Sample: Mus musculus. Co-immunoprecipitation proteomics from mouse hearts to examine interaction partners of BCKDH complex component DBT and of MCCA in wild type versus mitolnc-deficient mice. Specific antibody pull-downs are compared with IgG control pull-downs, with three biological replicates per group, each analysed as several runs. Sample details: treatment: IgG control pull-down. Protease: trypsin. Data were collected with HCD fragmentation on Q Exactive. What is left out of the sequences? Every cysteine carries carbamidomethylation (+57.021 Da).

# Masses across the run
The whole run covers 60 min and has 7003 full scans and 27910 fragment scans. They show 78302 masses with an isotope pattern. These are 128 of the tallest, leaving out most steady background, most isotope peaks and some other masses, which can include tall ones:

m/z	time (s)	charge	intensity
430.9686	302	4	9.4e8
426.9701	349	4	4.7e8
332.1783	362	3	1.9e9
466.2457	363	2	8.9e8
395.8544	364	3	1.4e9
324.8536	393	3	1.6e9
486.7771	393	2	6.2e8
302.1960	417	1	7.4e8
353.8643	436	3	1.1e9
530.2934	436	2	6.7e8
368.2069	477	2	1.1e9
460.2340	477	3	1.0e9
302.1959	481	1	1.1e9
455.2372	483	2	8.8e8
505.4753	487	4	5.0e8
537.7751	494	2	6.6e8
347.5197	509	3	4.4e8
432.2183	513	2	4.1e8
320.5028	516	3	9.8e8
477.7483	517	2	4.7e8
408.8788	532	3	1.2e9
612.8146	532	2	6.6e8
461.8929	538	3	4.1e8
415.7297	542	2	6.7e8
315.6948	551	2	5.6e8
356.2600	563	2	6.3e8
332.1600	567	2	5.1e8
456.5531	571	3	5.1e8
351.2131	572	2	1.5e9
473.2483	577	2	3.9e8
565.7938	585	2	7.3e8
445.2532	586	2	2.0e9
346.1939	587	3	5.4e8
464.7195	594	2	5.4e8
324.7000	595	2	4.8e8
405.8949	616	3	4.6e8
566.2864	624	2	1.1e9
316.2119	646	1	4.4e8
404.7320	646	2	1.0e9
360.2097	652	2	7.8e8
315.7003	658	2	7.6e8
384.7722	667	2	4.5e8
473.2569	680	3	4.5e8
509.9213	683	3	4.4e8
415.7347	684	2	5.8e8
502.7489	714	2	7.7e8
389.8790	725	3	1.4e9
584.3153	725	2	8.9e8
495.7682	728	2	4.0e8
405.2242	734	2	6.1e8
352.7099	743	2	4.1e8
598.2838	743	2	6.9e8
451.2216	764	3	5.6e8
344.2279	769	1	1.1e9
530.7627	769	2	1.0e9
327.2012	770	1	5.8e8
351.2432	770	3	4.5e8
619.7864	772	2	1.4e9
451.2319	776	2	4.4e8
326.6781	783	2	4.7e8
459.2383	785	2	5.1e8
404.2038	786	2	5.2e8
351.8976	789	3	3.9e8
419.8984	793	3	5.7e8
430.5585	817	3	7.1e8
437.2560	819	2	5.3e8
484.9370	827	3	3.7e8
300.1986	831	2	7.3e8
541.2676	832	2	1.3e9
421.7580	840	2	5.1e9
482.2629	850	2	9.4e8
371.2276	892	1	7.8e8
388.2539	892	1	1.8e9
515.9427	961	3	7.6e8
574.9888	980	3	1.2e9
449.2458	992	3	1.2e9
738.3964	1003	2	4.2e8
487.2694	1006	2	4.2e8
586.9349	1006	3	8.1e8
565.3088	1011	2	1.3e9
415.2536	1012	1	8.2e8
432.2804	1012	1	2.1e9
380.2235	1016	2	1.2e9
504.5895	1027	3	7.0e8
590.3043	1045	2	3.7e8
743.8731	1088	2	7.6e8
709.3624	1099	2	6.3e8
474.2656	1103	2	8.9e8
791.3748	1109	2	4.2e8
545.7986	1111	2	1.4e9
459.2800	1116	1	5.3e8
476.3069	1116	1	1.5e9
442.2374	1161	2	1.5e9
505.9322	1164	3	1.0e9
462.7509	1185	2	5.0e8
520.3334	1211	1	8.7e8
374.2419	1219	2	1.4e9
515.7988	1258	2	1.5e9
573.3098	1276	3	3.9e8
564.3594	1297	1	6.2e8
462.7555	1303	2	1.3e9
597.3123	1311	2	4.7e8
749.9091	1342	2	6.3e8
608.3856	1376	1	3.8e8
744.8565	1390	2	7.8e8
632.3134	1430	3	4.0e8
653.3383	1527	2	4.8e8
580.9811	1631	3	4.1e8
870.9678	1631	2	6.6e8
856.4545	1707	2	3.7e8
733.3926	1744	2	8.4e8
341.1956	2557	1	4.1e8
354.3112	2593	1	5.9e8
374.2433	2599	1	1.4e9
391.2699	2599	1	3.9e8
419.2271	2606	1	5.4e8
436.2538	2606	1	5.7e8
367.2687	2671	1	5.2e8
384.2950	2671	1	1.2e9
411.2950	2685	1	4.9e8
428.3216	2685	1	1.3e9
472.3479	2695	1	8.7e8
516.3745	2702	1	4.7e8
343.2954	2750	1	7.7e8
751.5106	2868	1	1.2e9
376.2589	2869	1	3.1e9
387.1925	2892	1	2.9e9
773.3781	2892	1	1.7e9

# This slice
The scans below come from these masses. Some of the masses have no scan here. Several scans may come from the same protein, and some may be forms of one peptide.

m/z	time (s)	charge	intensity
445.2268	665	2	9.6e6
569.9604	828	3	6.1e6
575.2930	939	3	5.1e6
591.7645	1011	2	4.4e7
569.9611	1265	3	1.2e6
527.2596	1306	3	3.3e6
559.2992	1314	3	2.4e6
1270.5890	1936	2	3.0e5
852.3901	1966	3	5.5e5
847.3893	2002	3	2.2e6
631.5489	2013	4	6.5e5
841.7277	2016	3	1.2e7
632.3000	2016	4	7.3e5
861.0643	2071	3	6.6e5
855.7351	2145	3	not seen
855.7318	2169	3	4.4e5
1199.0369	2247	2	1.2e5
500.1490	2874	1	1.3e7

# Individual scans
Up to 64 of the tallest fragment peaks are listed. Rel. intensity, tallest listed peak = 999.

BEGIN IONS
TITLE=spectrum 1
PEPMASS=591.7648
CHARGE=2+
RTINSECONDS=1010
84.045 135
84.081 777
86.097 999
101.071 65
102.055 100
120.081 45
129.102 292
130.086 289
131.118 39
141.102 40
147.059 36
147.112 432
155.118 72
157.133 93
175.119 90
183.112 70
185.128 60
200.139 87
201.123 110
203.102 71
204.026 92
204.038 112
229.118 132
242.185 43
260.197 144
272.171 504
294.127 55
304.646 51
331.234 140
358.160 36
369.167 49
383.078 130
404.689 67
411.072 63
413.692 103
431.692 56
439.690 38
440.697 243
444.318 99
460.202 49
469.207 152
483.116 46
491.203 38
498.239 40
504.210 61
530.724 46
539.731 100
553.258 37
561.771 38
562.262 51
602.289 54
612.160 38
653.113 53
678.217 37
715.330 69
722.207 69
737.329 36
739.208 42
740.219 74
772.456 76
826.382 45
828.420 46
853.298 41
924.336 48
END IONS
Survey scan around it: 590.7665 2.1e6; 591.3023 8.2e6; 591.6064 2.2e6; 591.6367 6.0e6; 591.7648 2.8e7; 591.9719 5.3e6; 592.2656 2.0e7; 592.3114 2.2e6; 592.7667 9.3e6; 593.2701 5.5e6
Assigned peaks: immonium E-18 = 84.045, immonium K-17 = 84.081, immonium L/I = 86.097, immonium Q = 101.071, immonium E = 102.055, y1-18 = 129.102, y1-17 = 130.086, y1 = 147.112, a2 = 201.123, b2 = 229.118, y2-18 = 242.185, y2 = 260.197, y3 = 331.234, a3 = 383.078, b3 = 411.072, y4 = 444.318, b6 = 739.208, y7 = 772.456
Candidate sequences:
1) LDEAEQLALK with an iron(III) ion in place of three protons (+52.911 Da) (unlocalised) [possible, 45%]
2) LDEAEQIALK, carrying an iron(III) ion in place of three protons (+52.911 Da) at an undetermined site [possible, 45%]
From: Myosin-6 (Myh6, Q02566) (or a close relative)

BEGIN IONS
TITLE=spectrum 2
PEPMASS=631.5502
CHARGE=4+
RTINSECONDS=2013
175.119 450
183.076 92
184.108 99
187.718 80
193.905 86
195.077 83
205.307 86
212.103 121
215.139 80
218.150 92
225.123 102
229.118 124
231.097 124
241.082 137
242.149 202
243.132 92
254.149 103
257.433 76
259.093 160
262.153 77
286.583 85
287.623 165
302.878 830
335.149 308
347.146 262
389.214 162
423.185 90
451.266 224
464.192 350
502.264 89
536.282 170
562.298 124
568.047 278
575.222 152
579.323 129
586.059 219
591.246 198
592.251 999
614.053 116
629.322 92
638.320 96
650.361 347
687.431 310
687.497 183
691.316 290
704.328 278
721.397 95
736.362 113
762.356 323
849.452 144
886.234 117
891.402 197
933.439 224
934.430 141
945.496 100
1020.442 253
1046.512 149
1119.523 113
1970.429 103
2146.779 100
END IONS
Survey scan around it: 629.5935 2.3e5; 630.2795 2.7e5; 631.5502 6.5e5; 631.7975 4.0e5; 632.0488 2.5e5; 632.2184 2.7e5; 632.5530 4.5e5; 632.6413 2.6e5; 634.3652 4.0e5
Assigned peaks: y1 = 175.119, internal-LT = 215.139, internal-DL = 229.118, internal-TE = 231.097, internal-EE-18 = 241.082, internal-QL = 242.149, internal-EE = 259.093, y4-18^2 = 287.623, y2 = 335.149, y3 = 464.192, y4-17 = 575.222, b5 = 591.246, y4 = 592.251, b11-18^2 = 629.322, b11^2 = 638.320, y5 = 691.316, b6 = 704.328, y6 = 762.356, y7 = 891.402, b8 = 933.439, y8 = 1020.442, b9 = 1046.512, y9 = 1119.523
Candidate sequences:
1) KMESDLTQLQTEVEEAVQECR [confident, 99%]
From: Myosin-6 (Myh6, Q02566)

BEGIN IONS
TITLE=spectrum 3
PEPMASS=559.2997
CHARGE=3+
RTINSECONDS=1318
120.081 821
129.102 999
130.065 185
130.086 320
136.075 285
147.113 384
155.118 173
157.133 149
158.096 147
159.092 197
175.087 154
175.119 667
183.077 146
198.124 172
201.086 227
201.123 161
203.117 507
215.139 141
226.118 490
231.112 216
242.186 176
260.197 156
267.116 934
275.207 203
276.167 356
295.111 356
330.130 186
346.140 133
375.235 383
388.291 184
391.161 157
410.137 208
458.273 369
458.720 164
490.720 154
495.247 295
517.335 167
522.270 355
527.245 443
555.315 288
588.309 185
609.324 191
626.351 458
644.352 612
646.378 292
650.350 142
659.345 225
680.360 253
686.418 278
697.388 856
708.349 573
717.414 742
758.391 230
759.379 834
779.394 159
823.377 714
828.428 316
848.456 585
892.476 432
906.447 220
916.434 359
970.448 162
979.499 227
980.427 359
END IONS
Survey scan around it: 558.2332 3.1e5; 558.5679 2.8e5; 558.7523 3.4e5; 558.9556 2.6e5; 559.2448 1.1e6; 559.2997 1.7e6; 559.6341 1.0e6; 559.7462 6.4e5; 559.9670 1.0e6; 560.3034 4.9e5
Assigned peaks: y1-18 = 129.102, y1-17 = 130.086, y1 = 147.113, b1 = 155.118, y2 = 275.207, internal-AEE = 330.130, y3 = 388.291, y4 = 517.335, b5 = 555.315, b6-17 = 609.324, b6 = 626.351, y5 = 646.378, b7-17 = 680.360, b7 = 697.388, y6 = 717.414, b8 = 828.428, y7 = 848.456, y8 = 979.499
Candidate sequences:
1) [Delta:H(2)C(2)]-KAITDAAMMAEELKK [likely, 80%]
From: Myosin-6 (Myh6, Q02566) (or a close relative), if the peptide is right

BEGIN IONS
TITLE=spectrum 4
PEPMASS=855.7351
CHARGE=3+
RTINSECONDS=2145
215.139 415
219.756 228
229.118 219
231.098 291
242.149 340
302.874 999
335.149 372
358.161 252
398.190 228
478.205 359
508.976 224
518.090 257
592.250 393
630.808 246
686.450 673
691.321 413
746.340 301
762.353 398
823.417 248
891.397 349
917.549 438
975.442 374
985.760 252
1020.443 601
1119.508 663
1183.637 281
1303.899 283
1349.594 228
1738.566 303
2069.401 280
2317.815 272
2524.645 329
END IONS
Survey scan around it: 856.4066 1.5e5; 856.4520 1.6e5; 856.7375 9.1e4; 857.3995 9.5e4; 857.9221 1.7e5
Against scan 2, this peptide measures about 42.01 Da heavier. Recurring here: that scan's y2, y4, y5, y6, y7, y8 and y9. Moved by the same mass: scan 2's b6 to 746.340, b8 to 975.442.
Assigned peaks: y2 = 335.149, internal-EVE = 358.161, y4 = 592.250, y5 = 691.321, b6 = 746.340, y6 = 762.353, y7 = 891.397, b8 = 975.442, y8 = 1020.443, y9 = 1119.508, y11 = 1349.594
Candidate sequences:
1) [Acetyl]-KMESDLTQLQTEVEEAVQECR [possible, 55%]
2) K[Acetyl]MESDLTQLQTEVEEAVQECR [possible, 45%]
From: Myosin-6 (Myh6, Q02566)

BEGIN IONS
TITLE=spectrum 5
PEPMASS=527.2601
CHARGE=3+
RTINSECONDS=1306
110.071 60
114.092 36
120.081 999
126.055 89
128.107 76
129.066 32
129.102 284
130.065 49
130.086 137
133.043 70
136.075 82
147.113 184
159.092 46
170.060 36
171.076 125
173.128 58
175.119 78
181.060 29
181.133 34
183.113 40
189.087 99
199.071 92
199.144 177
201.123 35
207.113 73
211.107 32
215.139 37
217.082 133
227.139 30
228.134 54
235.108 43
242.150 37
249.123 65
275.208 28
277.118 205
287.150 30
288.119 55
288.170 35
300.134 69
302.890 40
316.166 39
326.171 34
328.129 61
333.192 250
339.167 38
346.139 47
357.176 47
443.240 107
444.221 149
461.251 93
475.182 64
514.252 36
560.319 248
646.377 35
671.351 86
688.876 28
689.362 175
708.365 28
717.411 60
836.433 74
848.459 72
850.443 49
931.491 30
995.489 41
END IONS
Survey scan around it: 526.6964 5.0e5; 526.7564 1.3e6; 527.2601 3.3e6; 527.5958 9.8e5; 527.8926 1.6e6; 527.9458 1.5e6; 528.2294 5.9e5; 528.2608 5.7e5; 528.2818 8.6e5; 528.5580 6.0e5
Assigned peaks: y1-18 = 129.102, y1-17 = 130.086, y1 = 147.113, a2 = 199.144, b2 = 227.139, y2 = 275.208, b5 = 514.252, y5 = 646.377, y6 = 717.411, y7 = 848.459, y8-64 = 931.491, y8 = 995.489
Candidate sequences:
1) [Acetyl]-AITDAAM[Oxidation]MAEELKK [unlikely, 35%]
From: Myosin-6 (Myh6, Q02566) (or a close relative), if the peptide is right

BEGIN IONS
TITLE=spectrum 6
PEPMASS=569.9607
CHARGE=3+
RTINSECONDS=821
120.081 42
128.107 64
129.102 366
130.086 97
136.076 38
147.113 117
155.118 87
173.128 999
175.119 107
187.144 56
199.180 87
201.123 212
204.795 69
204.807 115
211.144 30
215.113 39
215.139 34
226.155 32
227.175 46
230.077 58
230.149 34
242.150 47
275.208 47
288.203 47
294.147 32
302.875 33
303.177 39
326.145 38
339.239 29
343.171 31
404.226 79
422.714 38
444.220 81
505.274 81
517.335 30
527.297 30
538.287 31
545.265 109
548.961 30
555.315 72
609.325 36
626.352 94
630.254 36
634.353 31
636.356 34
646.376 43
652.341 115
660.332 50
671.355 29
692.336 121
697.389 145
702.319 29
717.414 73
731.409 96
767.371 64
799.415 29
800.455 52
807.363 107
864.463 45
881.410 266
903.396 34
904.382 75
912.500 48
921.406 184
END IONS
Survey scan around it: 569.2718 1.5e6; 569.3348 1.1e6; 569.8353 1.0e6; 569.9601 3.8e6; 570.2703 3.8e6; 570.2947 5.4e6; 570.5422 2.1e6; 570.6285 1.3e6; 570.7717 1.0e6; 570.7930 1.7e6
Assigned peaks: y1-18 = 129.102, y1-17 = 130.086, y1 = 147.113, b2 = 242.150, y2 = 275.208, b8^2 = 422.714, y4 = 517.335, y5 = 646.376, y6 = 717.414, y7-64 = 800.455
Candidate sequences:
1) K[Acetyl]AITDAAMM[Oxidation]AEELKK [likely, 80%]
2) K[Acetyl]AITDAAM[Oxidation]MAEELKK [unlikely, 5%]
From: Myosin-6 (Myh6, Q02566) (or a close relative)

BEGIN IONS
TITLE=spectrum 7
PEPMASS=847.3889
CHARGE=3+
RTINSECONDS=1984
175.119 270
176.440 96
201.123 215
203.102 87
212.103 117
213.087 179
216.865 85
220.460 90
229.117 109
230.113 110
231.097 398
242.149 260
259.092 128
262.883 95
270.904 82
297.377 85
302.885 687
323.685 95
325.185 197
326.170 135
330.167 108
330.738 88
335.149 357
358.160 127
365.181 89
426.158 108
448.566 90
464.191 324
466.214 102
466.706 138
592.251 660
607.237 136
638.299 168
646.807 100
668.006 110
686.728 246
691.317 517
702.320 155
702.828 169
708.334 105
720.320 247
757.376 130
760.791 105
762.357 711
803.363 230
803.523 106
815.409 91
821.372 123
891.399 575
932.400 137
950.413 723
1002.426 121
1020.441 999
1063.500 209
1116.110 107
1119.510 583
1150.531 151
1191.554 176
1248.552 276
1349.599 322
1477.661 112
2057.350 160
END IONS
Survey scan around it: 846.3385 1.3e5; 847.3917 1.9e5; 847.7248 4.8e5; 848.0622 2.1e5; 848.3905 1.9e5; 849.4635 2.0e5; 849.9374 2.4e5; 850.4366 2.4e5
Against scan 2, this peptide measures about 16.97 Da heavier. The peaks in common include scan 2's y2, y3, y4, y5, y6, y7, y8 and y9. Shifted by that mass, divided by the ion's charge: scan 2's b8 to 950.413, b9 to 1063.500, b11^2 to 646.807.
Assigned peaks: y1 = 175.119, internal-DL-28 = 201.123, internal-TQ[Deamidated]-28 = 203.102, internal-QT-18 = 212.103, internal-TQ[Deamidated]-18 = 213.087, internal-DL = 229.117, internal-QT = 230.113, internal-TQ[Deamidated] = 231.097, internal-LQ = 242.149, internal-EE = 259.092, internal-DLT = 330.167, y2 = 335.149, internal-EVE = 358.160, y3 = 464.191, b8-18^2 = 466.706, y4 = 592.251, b5 = 607.237, b11^2 = 646.807, y5 = 691.317, b6 = 720.320, b7-64 = 757.376, y6 = 762.357, b7-18 = 803.363, b7 = 821.372, y7 = 891.399, b8-18 = 932.400, b8 = 950.413, y8-18 = 1002.426, y8 = 1020.441, b9 = 1063.500, y9 = 1119.510, b10 = 1191.554, y10 = 1248.552, y11 = 1349.599, y12 = 1477.661
Candidate sequences:
1) KM[Oxidation]ESDLTQ[Deamidated]LQTEVEEAVQECR [confident, 99%]
From: Myosin-6 (Myh6, Q02566)

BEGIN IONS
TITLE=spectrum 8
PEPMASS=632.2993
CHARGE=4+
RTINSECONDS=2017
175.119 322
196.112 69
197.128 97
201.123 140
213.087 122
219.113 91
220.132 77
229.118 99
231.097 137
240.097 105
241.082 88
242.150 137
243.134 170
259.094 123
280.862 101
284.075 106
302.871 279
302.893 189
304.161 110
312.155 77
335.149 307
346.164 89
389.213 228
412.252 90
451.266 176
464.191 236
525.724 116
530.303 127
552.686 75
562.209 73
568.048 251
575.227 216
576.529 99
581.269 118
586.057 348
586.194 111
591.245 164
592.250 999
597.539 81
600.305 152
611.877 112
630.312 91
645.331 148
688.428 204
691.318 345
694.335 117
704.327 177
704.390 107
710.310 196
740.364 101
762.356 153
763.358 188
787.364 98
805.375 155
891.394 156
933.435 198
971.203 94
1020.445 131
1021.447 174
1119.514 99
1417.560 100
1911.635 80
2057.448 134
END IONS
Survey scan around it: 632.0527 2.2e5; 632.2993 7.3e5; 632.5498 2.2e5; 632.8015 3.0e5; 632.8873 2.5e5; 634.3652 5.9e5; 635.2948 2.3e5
Assigned peaks: y1 = 175.119, y2 = 335.149, y5^2 = 346.164, y3 = 464.191, y4-17 = 575.227, b5 = 591.245, y4 = 592.250, y5 = 691.318, b6 = 704.327, y6 = 762.356, y6 iso1 = 763.358, b7-18 = 787.364, b7 = 805.375, y7 = 891.394, b8 = 933.435, y8 = 1020.445, y8 iso1 = 1021.447, y9 = 1119.514
Candidate sequences:
1) KMESDLTQLQTEVEEAVQECR isolated at M+3 [probable, 95%]
From: Myosin-6 (Myh6, Q02566)

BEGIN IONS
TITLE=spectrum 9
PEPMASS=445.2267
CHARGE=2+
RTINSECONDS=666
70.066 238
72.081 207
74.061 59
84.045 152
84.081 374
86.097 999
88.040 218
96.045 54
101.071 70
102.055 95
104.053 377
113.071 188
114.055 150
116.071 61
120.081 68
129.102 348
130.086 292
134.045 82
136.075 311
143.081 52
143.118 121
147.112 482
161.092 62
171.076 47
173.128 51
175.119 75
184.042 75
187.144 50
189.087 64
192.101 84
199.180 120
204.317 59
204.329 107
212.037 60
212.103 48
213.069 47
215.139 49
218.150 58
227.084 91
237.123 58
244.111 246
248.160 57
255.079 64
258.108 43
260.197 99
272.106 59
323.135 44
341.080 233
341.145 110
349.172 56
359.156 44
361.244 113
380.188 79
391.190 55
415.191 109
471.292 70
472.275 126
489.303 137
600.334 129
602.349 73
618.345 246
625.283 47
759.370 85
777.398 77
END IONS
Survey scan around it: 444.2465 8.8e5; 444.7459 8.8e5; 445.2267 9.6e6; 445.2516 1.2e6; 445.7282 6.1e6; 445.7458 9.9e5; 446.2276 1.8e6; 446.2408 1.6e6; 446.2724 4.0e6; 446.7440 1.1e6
Assigned peaks: immonium T = 74.061, immonium E-18 = 84.045, immonium K-17 = 84.081, immonium L/I = 86.097, immonium Q = 101.071, immonium E = 102.055, immonium M = 104.053, a1 = 113.071, y1-18 = 129.102, y1-17 = 130.086, y1 = 147.112, internal-TI-28 = 187.144, internal-TI = 215.139, a2 = 244.111, b2-17 = 255.079, internal-EQ = 258.108, y2 = 260.197, b2 = 272.106, internal-EQT-18 = 341.145, internal-EQT = 359.156, y3 = 361.244, y4-18 = 471.292, y4-17 = 472.275, y4 = 489.303, y5-18 = 600.334, y5 = 618.345
Candidate sequences:
1) [Delta:H(2)C(2)]-NMEQTIK [likely, 80%]
From: Myosin-6 (Myh6, Q02566) (or a close relative), if the peptide is right

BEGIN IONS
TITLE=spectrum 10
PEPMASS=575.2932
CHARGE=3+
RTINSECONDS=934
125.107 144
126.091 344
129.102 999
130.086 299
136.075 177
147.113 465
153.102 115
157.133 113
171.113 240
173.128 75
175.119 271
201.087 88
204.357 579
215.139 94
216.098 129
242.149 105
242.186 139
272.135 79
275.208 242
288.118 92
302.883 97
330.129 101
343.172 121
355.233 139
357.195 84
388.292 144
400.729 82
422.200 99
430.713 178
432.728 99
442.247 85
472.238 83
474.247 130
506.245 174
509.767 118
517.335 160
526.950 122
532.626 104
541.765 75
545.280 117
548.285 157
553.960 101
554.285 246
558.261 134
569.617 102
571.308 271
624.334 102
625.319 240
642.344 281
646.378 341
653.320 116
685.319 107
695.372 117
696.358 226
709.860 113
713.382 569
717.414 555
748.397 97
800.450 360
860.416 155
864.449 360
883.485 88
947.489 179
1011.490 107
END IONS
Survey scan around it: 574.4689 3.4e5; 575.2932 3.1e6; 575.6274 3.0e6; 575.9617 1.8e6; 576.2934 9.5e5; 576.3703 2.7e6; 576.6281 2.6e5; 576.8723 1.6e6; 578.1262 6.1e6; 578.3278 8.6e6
Assigned peaks: y1-18 = 129.102, y1-17 = 130.086, y1 = 147.113, b1 = 171.113, internal-AE = 201.087, internal-IT = 215.139, b2 = 242.149, internal-LK = 242.186, y2 = 275.208, internal-TDA = 288.118, internal-AEE = 330.129, b3 = 355.233, b7^2 = 357.195, y3 = 388.292, y7-64^2 = 400.729, b8-17^2 = 422.200, b8^2 = 430.713, y7^2 = 432.728, y8-64^2 = 474.247, y8^2 = 506.245, y9-64^2 = 509.767, y4 = 517.335, y9^2 = 541.765, precursor-64^3 = 553.960, b5-17 = 554.285, precursor-17^3 = 569.617, b5 = 571.308, b6-18 = 624.334, b6-17 = 625.319, b6 = 642.344, y5 = 646.378, y12-64^2 = 653.320, y12^2 = 685.319, b7-18 = 695.372, b7-17 = 696.358, b7 = 713.382, y6 = 717.414, y7-64 = 800.450, b8 = 860.416, y7 = 864.449, y8-64 = 947.489, y8 = 1011.490
Candidate sequences:
1) [Acetyl]-KAITDAAM[Oxidation]M[Oxidation]AEELKK [confident, 99%]
From: Myosin-6 (Myh6, Q02566) (or a close relative)

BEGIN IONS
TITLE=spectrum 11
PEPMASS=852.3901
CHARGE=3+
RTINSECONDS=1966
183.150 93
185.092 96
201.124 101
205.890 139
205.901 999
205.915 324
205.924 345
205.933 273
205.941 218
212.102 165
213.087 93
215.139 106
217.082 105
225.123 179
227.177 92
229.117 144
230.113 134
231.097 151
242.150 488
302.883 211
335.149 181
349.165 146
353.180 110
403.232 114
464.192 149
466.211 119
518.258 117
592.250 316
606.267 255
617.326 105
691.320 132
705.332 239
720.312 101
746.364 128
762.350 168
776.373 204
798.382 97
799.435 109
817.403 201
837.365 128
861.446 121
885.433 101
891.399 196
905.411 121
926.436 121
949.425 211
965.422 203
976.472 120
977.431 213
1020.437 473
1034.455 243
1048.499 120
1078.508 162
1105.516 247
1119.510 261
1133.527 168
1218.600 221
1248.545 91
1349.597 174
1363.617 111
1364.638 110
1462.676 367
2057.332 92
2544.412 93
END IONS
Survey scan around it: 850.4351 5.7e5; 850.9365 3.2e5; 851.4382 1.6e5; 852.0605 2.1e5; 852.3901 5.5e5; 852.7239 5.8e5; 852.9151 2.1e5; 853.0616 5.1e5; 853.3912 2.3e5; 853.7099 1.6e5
Compared with scan 2, the neutral mass is about 31.98 Da heavier. The peaks in common include that scan's y2, y3, y4, y5, y6, y7, y8 and y9. Moved by the same mass: scan 2's b8 to 965.422, b9 to 1078.508.
Assigned peaks: y2 = 335.149, y3 = 464.192, y4 = 592.250, y5 = 691.320, y6 = 762.350, b7 = 837.365, y7 = 891.399, b8 = 965.422, y8 = 1020.437, b9 = 1078.508, y9 = 1119.510, y10 = 1248.545, y11 = 1349.597
Candidate sequences:
1) KM[Dioxidation]ESDLTQLQTEVEEAVQECR [likely, 80%]
From: Myosin-6 (Myh6, Q02566), if the peptide is right

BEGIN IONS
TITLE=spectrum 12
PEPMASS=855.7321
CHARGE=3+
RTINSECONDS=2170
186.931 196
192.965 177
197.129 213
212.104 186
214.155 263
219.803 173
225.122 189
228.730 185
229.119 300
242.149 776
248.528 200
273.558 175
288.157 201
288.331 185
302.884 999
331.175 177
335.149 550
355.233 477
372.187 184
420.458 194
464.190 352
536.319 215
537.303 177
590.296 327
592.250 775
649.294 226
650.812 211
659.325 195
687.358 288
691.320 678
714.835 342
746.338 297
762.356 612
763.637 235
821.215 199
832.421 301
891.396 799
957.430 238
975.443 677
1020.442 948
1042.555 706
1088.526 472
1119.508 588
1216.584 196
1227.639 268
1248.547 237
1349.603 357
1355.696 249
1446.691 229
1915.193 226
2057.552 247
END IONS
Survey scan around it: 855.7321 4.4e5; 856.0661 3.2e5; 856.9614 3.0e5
Relative to scan 2, the neutral mass is about 42.00 Da heavier. Shared peaks include scan 2's y2, y3, y4, y5, y6, y7, y8 and y9. Shifted by that mass, divided by the ion's charge: scan 2's b6 to 746.338, b8 to 975.443, b9 to 1088.526, b11^2 to 659.325.
Assigned peaks: internal-QL-28 = 214.155, internal-DL = 229.119, internal-QL = 242.149, y2 = 335.149, y3 = 464.190, y4 = 592.250, b11-17^2 = 650.812, b11^2 = 659.325, y5 = 691.320, b12-18^2 = 714.835, b6 = 746.338, y6 = 762.356, y7 = 891.396, b8-18 = 957.430, b8 = 975.443, y8 = 1020.442, b9 = 1088.526, y9 = 1119.508, b10 = 1216.584, y10 = 1248.547, y11 = 1349.603, b12 = 1446.691
Candidate sequences:
1) [Acetyl]-KMESDLTQLQTEVEEAVQECR [likely, 75%]
2) K[Acetyl]MESDLTQLQTEVEEAVQECR [unlikely, 25%]
From: Myosin-6 (Myh6, Q02566)

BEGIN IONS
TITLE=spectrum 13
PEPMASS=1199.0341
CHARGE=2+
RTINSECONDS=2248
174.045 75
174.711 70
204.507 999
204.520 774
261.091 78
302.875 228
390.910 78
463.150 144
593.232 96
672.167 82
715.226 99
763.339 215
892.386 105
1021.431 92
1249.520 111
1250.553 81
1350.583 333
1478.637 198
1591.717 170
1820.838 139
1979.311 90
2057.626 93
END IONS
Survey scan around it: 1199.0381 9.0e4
Assigned peaks: b2 = 261.091, b4 = 463.150, y4 = 593.232, y6 = 763.339, y7 = 892.386, y8 = 1021.431, y10 = 1249.520, y11 = 1350.583, y12 = 1478.637, y13 = 1591.717, y15 = 1820.838
Candidate sequences:
1) MESDLTQLQTEVEEAVQ[Deamidated]ECR isolated at M+1 [probable, 90%]
From: Myosin-6 (Myh6, Q02566)

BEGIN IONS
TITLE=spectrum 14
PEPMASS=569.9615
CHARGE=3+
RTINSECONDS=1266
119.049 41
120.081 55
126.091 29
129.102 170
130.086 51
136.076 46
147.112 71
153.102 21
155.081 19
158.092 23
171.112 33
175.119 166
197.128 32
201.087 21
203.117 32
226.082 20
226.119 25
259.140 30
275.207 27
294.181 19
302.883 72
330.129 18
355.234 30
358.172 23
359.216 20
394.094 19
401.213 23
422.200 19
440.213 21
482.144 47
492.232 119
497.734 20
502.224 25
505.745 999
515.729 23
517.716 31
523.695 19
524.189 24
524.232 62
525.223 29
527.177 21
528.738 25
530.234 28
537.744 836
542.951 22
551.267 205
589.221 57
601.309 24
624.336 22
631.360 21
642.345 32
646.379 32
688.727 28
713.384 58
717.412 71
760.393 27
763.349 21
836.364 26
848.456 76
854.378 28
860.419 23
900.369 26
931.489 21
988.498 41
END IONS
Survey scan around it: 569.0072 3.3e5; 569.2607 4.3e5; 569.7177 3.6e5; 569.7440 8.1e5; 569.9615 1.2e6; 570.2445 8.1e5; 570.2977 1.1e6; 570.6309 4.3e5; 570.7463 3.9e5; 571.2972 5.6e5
Compared with scan 10, this peptide measures about 16.00 Da lighter. Recurring here: that scan's b3, b6, b7, b8, y1, y2, y5 and y6. Shifted by that mass: scan 10's y7 to 848.456.
Assigned peaks: y1-18 = 129.102, y1-17 = 130.086, y1 = 147.112, b1 = 171.112, y2 = 275.207, b3 = 355.234, y6^2 = 359.216, b8-17^2 = 422.200, b6-18 = 624.336, b6 = 642.345, y5 = 646.379, b7 = 713.384, y6 = 717.412, y7 = 848.456, b8 = 860.419, y8-64 = 931.489
Candidate sequences:
1) [Acetyl]-KAITDAAM[Oxidation]MAEELKK [possible, 60%]
2) K[Acetyl]AITDAAM[Oxidation]MAEELKK [unlikely, 30%]
From: Myosin-6 (Myh6, Q02566) (or a close relative)

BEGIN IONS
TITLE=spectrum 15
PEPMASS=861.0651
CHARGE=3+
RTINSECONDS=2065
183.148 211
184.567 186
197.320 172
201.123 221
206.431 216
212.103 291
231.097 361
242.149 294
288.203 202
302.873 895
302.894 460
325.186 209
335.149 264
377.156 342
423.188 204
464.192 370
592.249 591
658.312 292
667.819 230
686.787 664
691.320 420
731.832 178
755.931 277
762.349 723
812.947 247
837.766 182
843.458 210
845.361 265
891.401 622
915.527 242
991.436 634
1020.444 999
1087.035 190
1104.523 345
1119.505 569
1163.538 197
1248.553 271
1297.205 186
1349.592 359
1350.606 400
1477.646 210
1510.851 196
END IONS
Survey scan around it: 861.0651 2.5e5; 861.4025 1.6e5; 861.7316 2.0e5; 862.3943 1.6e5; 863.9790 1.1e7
Against scan 7, the neutral mass is about 41.03 Da heavier. Shared peaks include scan 7's y5, y6, y7, y8, y9, y10, y11 and y12. Moved by the same mass: scan 7's b8 to 991.436, b9 to 1104.523.
Assigned peaks: internal-TE = 231.097, internal-QL = 242.149, y2 = 335.149, b7-18^2 = 423.188, y3 = 464.192, y4 = 592.249, b11-18^2 = 658.312, y5 = 691.320, b12^2 = 731.832, y6 = 762.349, b7-18 = 845.361, y7 = 891.401, b8 = 991.436, y8 = 1020.444, b9 = 1104.523, y9 = 1119.505, y10 = 1248.553, y11 = 1349.592, y11 iso1 = 1350.606, y12 = 1477.646
Candidate sequences:
1) K[Acetyl]M[Oxidation]ESDLTQLQTEVEEAVQECR [possible, 55%]
2) [Acetyl]-KM[Oxidation]ESDLTQLQTEVEEAVQECR [possible, 45%]
From: Myosin-6 (Myh6, Q02566)

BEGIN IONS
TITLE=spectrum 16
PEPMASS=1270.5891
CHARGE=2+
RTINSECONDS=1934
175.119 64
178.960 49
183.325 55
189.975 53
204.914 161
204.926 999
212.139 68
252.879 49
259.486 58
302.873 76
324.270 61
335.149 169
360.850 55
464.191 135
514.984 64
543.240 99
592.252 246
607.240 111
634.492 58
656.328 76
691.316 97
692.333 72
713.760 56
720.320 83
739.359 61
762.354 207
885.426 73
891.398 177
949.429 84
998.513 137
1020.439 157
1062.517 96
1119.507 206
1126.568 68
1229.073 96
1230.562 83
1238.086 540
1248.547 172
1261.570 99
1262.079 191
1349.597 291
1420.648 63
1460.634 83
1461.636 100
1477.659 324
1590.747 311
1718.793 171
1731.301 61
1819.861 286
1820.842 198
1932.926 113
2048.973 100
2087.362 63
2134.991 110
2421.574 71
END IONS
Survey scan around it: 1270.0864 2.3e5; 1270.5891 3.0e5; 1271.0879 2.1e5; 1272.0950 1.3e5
Assigned peaks: y1 = 175.119, b2-64 = 212.139, y2 = 335.149, y3 = 464.191, b5-64 = 543.240, y4 = 592.252, b5 = 607.240, b6-64 = 656.328, y5 = 691.316, b6 = 720.320, y6 = 762.354, b8-64 = 885.426, y7 = 891.398, b8 = 949.429, b9-64 = 998.513, y8 = 1020.439, b9 = 1062.517, y9 = 1119.507, b10-64 = 1126.568, precursor-64^2 = 1238.086, y10 = 1248.547, precursor-17^2 = 1261.570, precursor-17^2 iso1 = 1262.079, y11 = 1349.597, b12 = 1420.648, y12-17 = 1460.634, y12-17 iso1 = 1461.636, y12 = 1477.659, y13 = 1590.747, y14 = 1718.793, y15 = 1819.861, y16 = 1932.926, y18 = 2134.991
Candidate sequences:
1) KM[Oxidation]ESDLTQLQTEVEEAVQECR isolated at M+1 [confident, 99%]
From: Myosin-6 (Myh6, Q02566)

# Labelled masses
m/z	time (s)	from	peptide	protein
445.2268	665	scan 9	[Delta:H(2)C(2)]-NMEQTIK (uncertain)	Myh6 (or a close relative), if the peptide is right
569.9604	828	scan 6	K[Acetyl]AITDAAMM[Oxidation]AEELKK (site uncertain)	Myh6 (or a close relative)
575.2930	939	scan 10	[Acetyl]-KAITDAAM[Oxidation]M[Oxidation]AEELKK	Myh6 (or a close relative)
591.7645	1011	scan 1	LDEAEQLALK, carrying an iron(III) ion in place of three protons (+52.911 Da) at an undetermined site (I or L uncertain)	Myh6 (or a close relative)
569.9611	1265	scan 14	[Acetyl]-KAITDAAM[Oxidation]MAEELKK (site uncertain)	Myh6 (or a close relative)
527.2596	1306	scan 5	[Acetyl]-AITDAAM[Oxidation]MAEELKK (only a guess)	Myh6 (or a close relative), if the peptide is right
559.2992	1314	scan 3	[Delta:H(2)C(2)]-KAITDAAMMAEELKK (uncertain)	Myh6 (or a close relative), if the peptide is right
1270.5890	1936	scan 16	KM[Oxidation]ESDLTQLQTEVEEAVQECR isolated at M+1	Myh6
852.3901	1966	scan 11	KM[Dioxidation]ESDLTQLQTEVEEAVQECR (uncertain)	Myh6, if the peptide is right
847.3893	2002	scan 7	KM[Oxidation]ESDLTQ[Deamidated]LQTEVEEAVQECR	Myh6
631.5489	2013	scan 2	KMESDLTQLQTEVEEAVQECR	Myh6
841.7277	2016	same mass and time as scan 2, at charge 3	KMESDLTQLQTEVEEAVQECR	Myh6
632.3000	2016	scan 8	KMESDLTQLQTEVEEAVQECR isolated at M+3	Myh6
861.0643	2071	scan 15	K[Acetyl]M[Oxidation]ESDLTQLQTEVEEAVQECR (site uncertain)	Myh6
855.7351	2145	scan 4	[Acetyl]-KMESDLTQLQTEVEEAVQECR (site uncertain)	Myh6
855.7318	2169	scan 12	[Acetyl]-KMESDLTQLQTEVEEAVQECR (site uncertain)	Myh6
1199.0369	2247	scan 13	MESDLTQLQTEVEEAVQ[Deamidated]ECR isolated at M+1	Myh6
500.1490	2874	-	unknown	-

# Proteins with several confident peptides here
- Scans 1, 2, 4, 6, 7, 8, 10, 12, 13, 14, 15 and 16: 4 peptides of Myosin-6 (Myh6, Q02566). These scans cover residues 1731-1751, 1759-1773 and 1799-1808 of its 1938 residues. 2 of the peptides could also come from a close relative. Scans 3, 5, 9 and 11 may belong here too.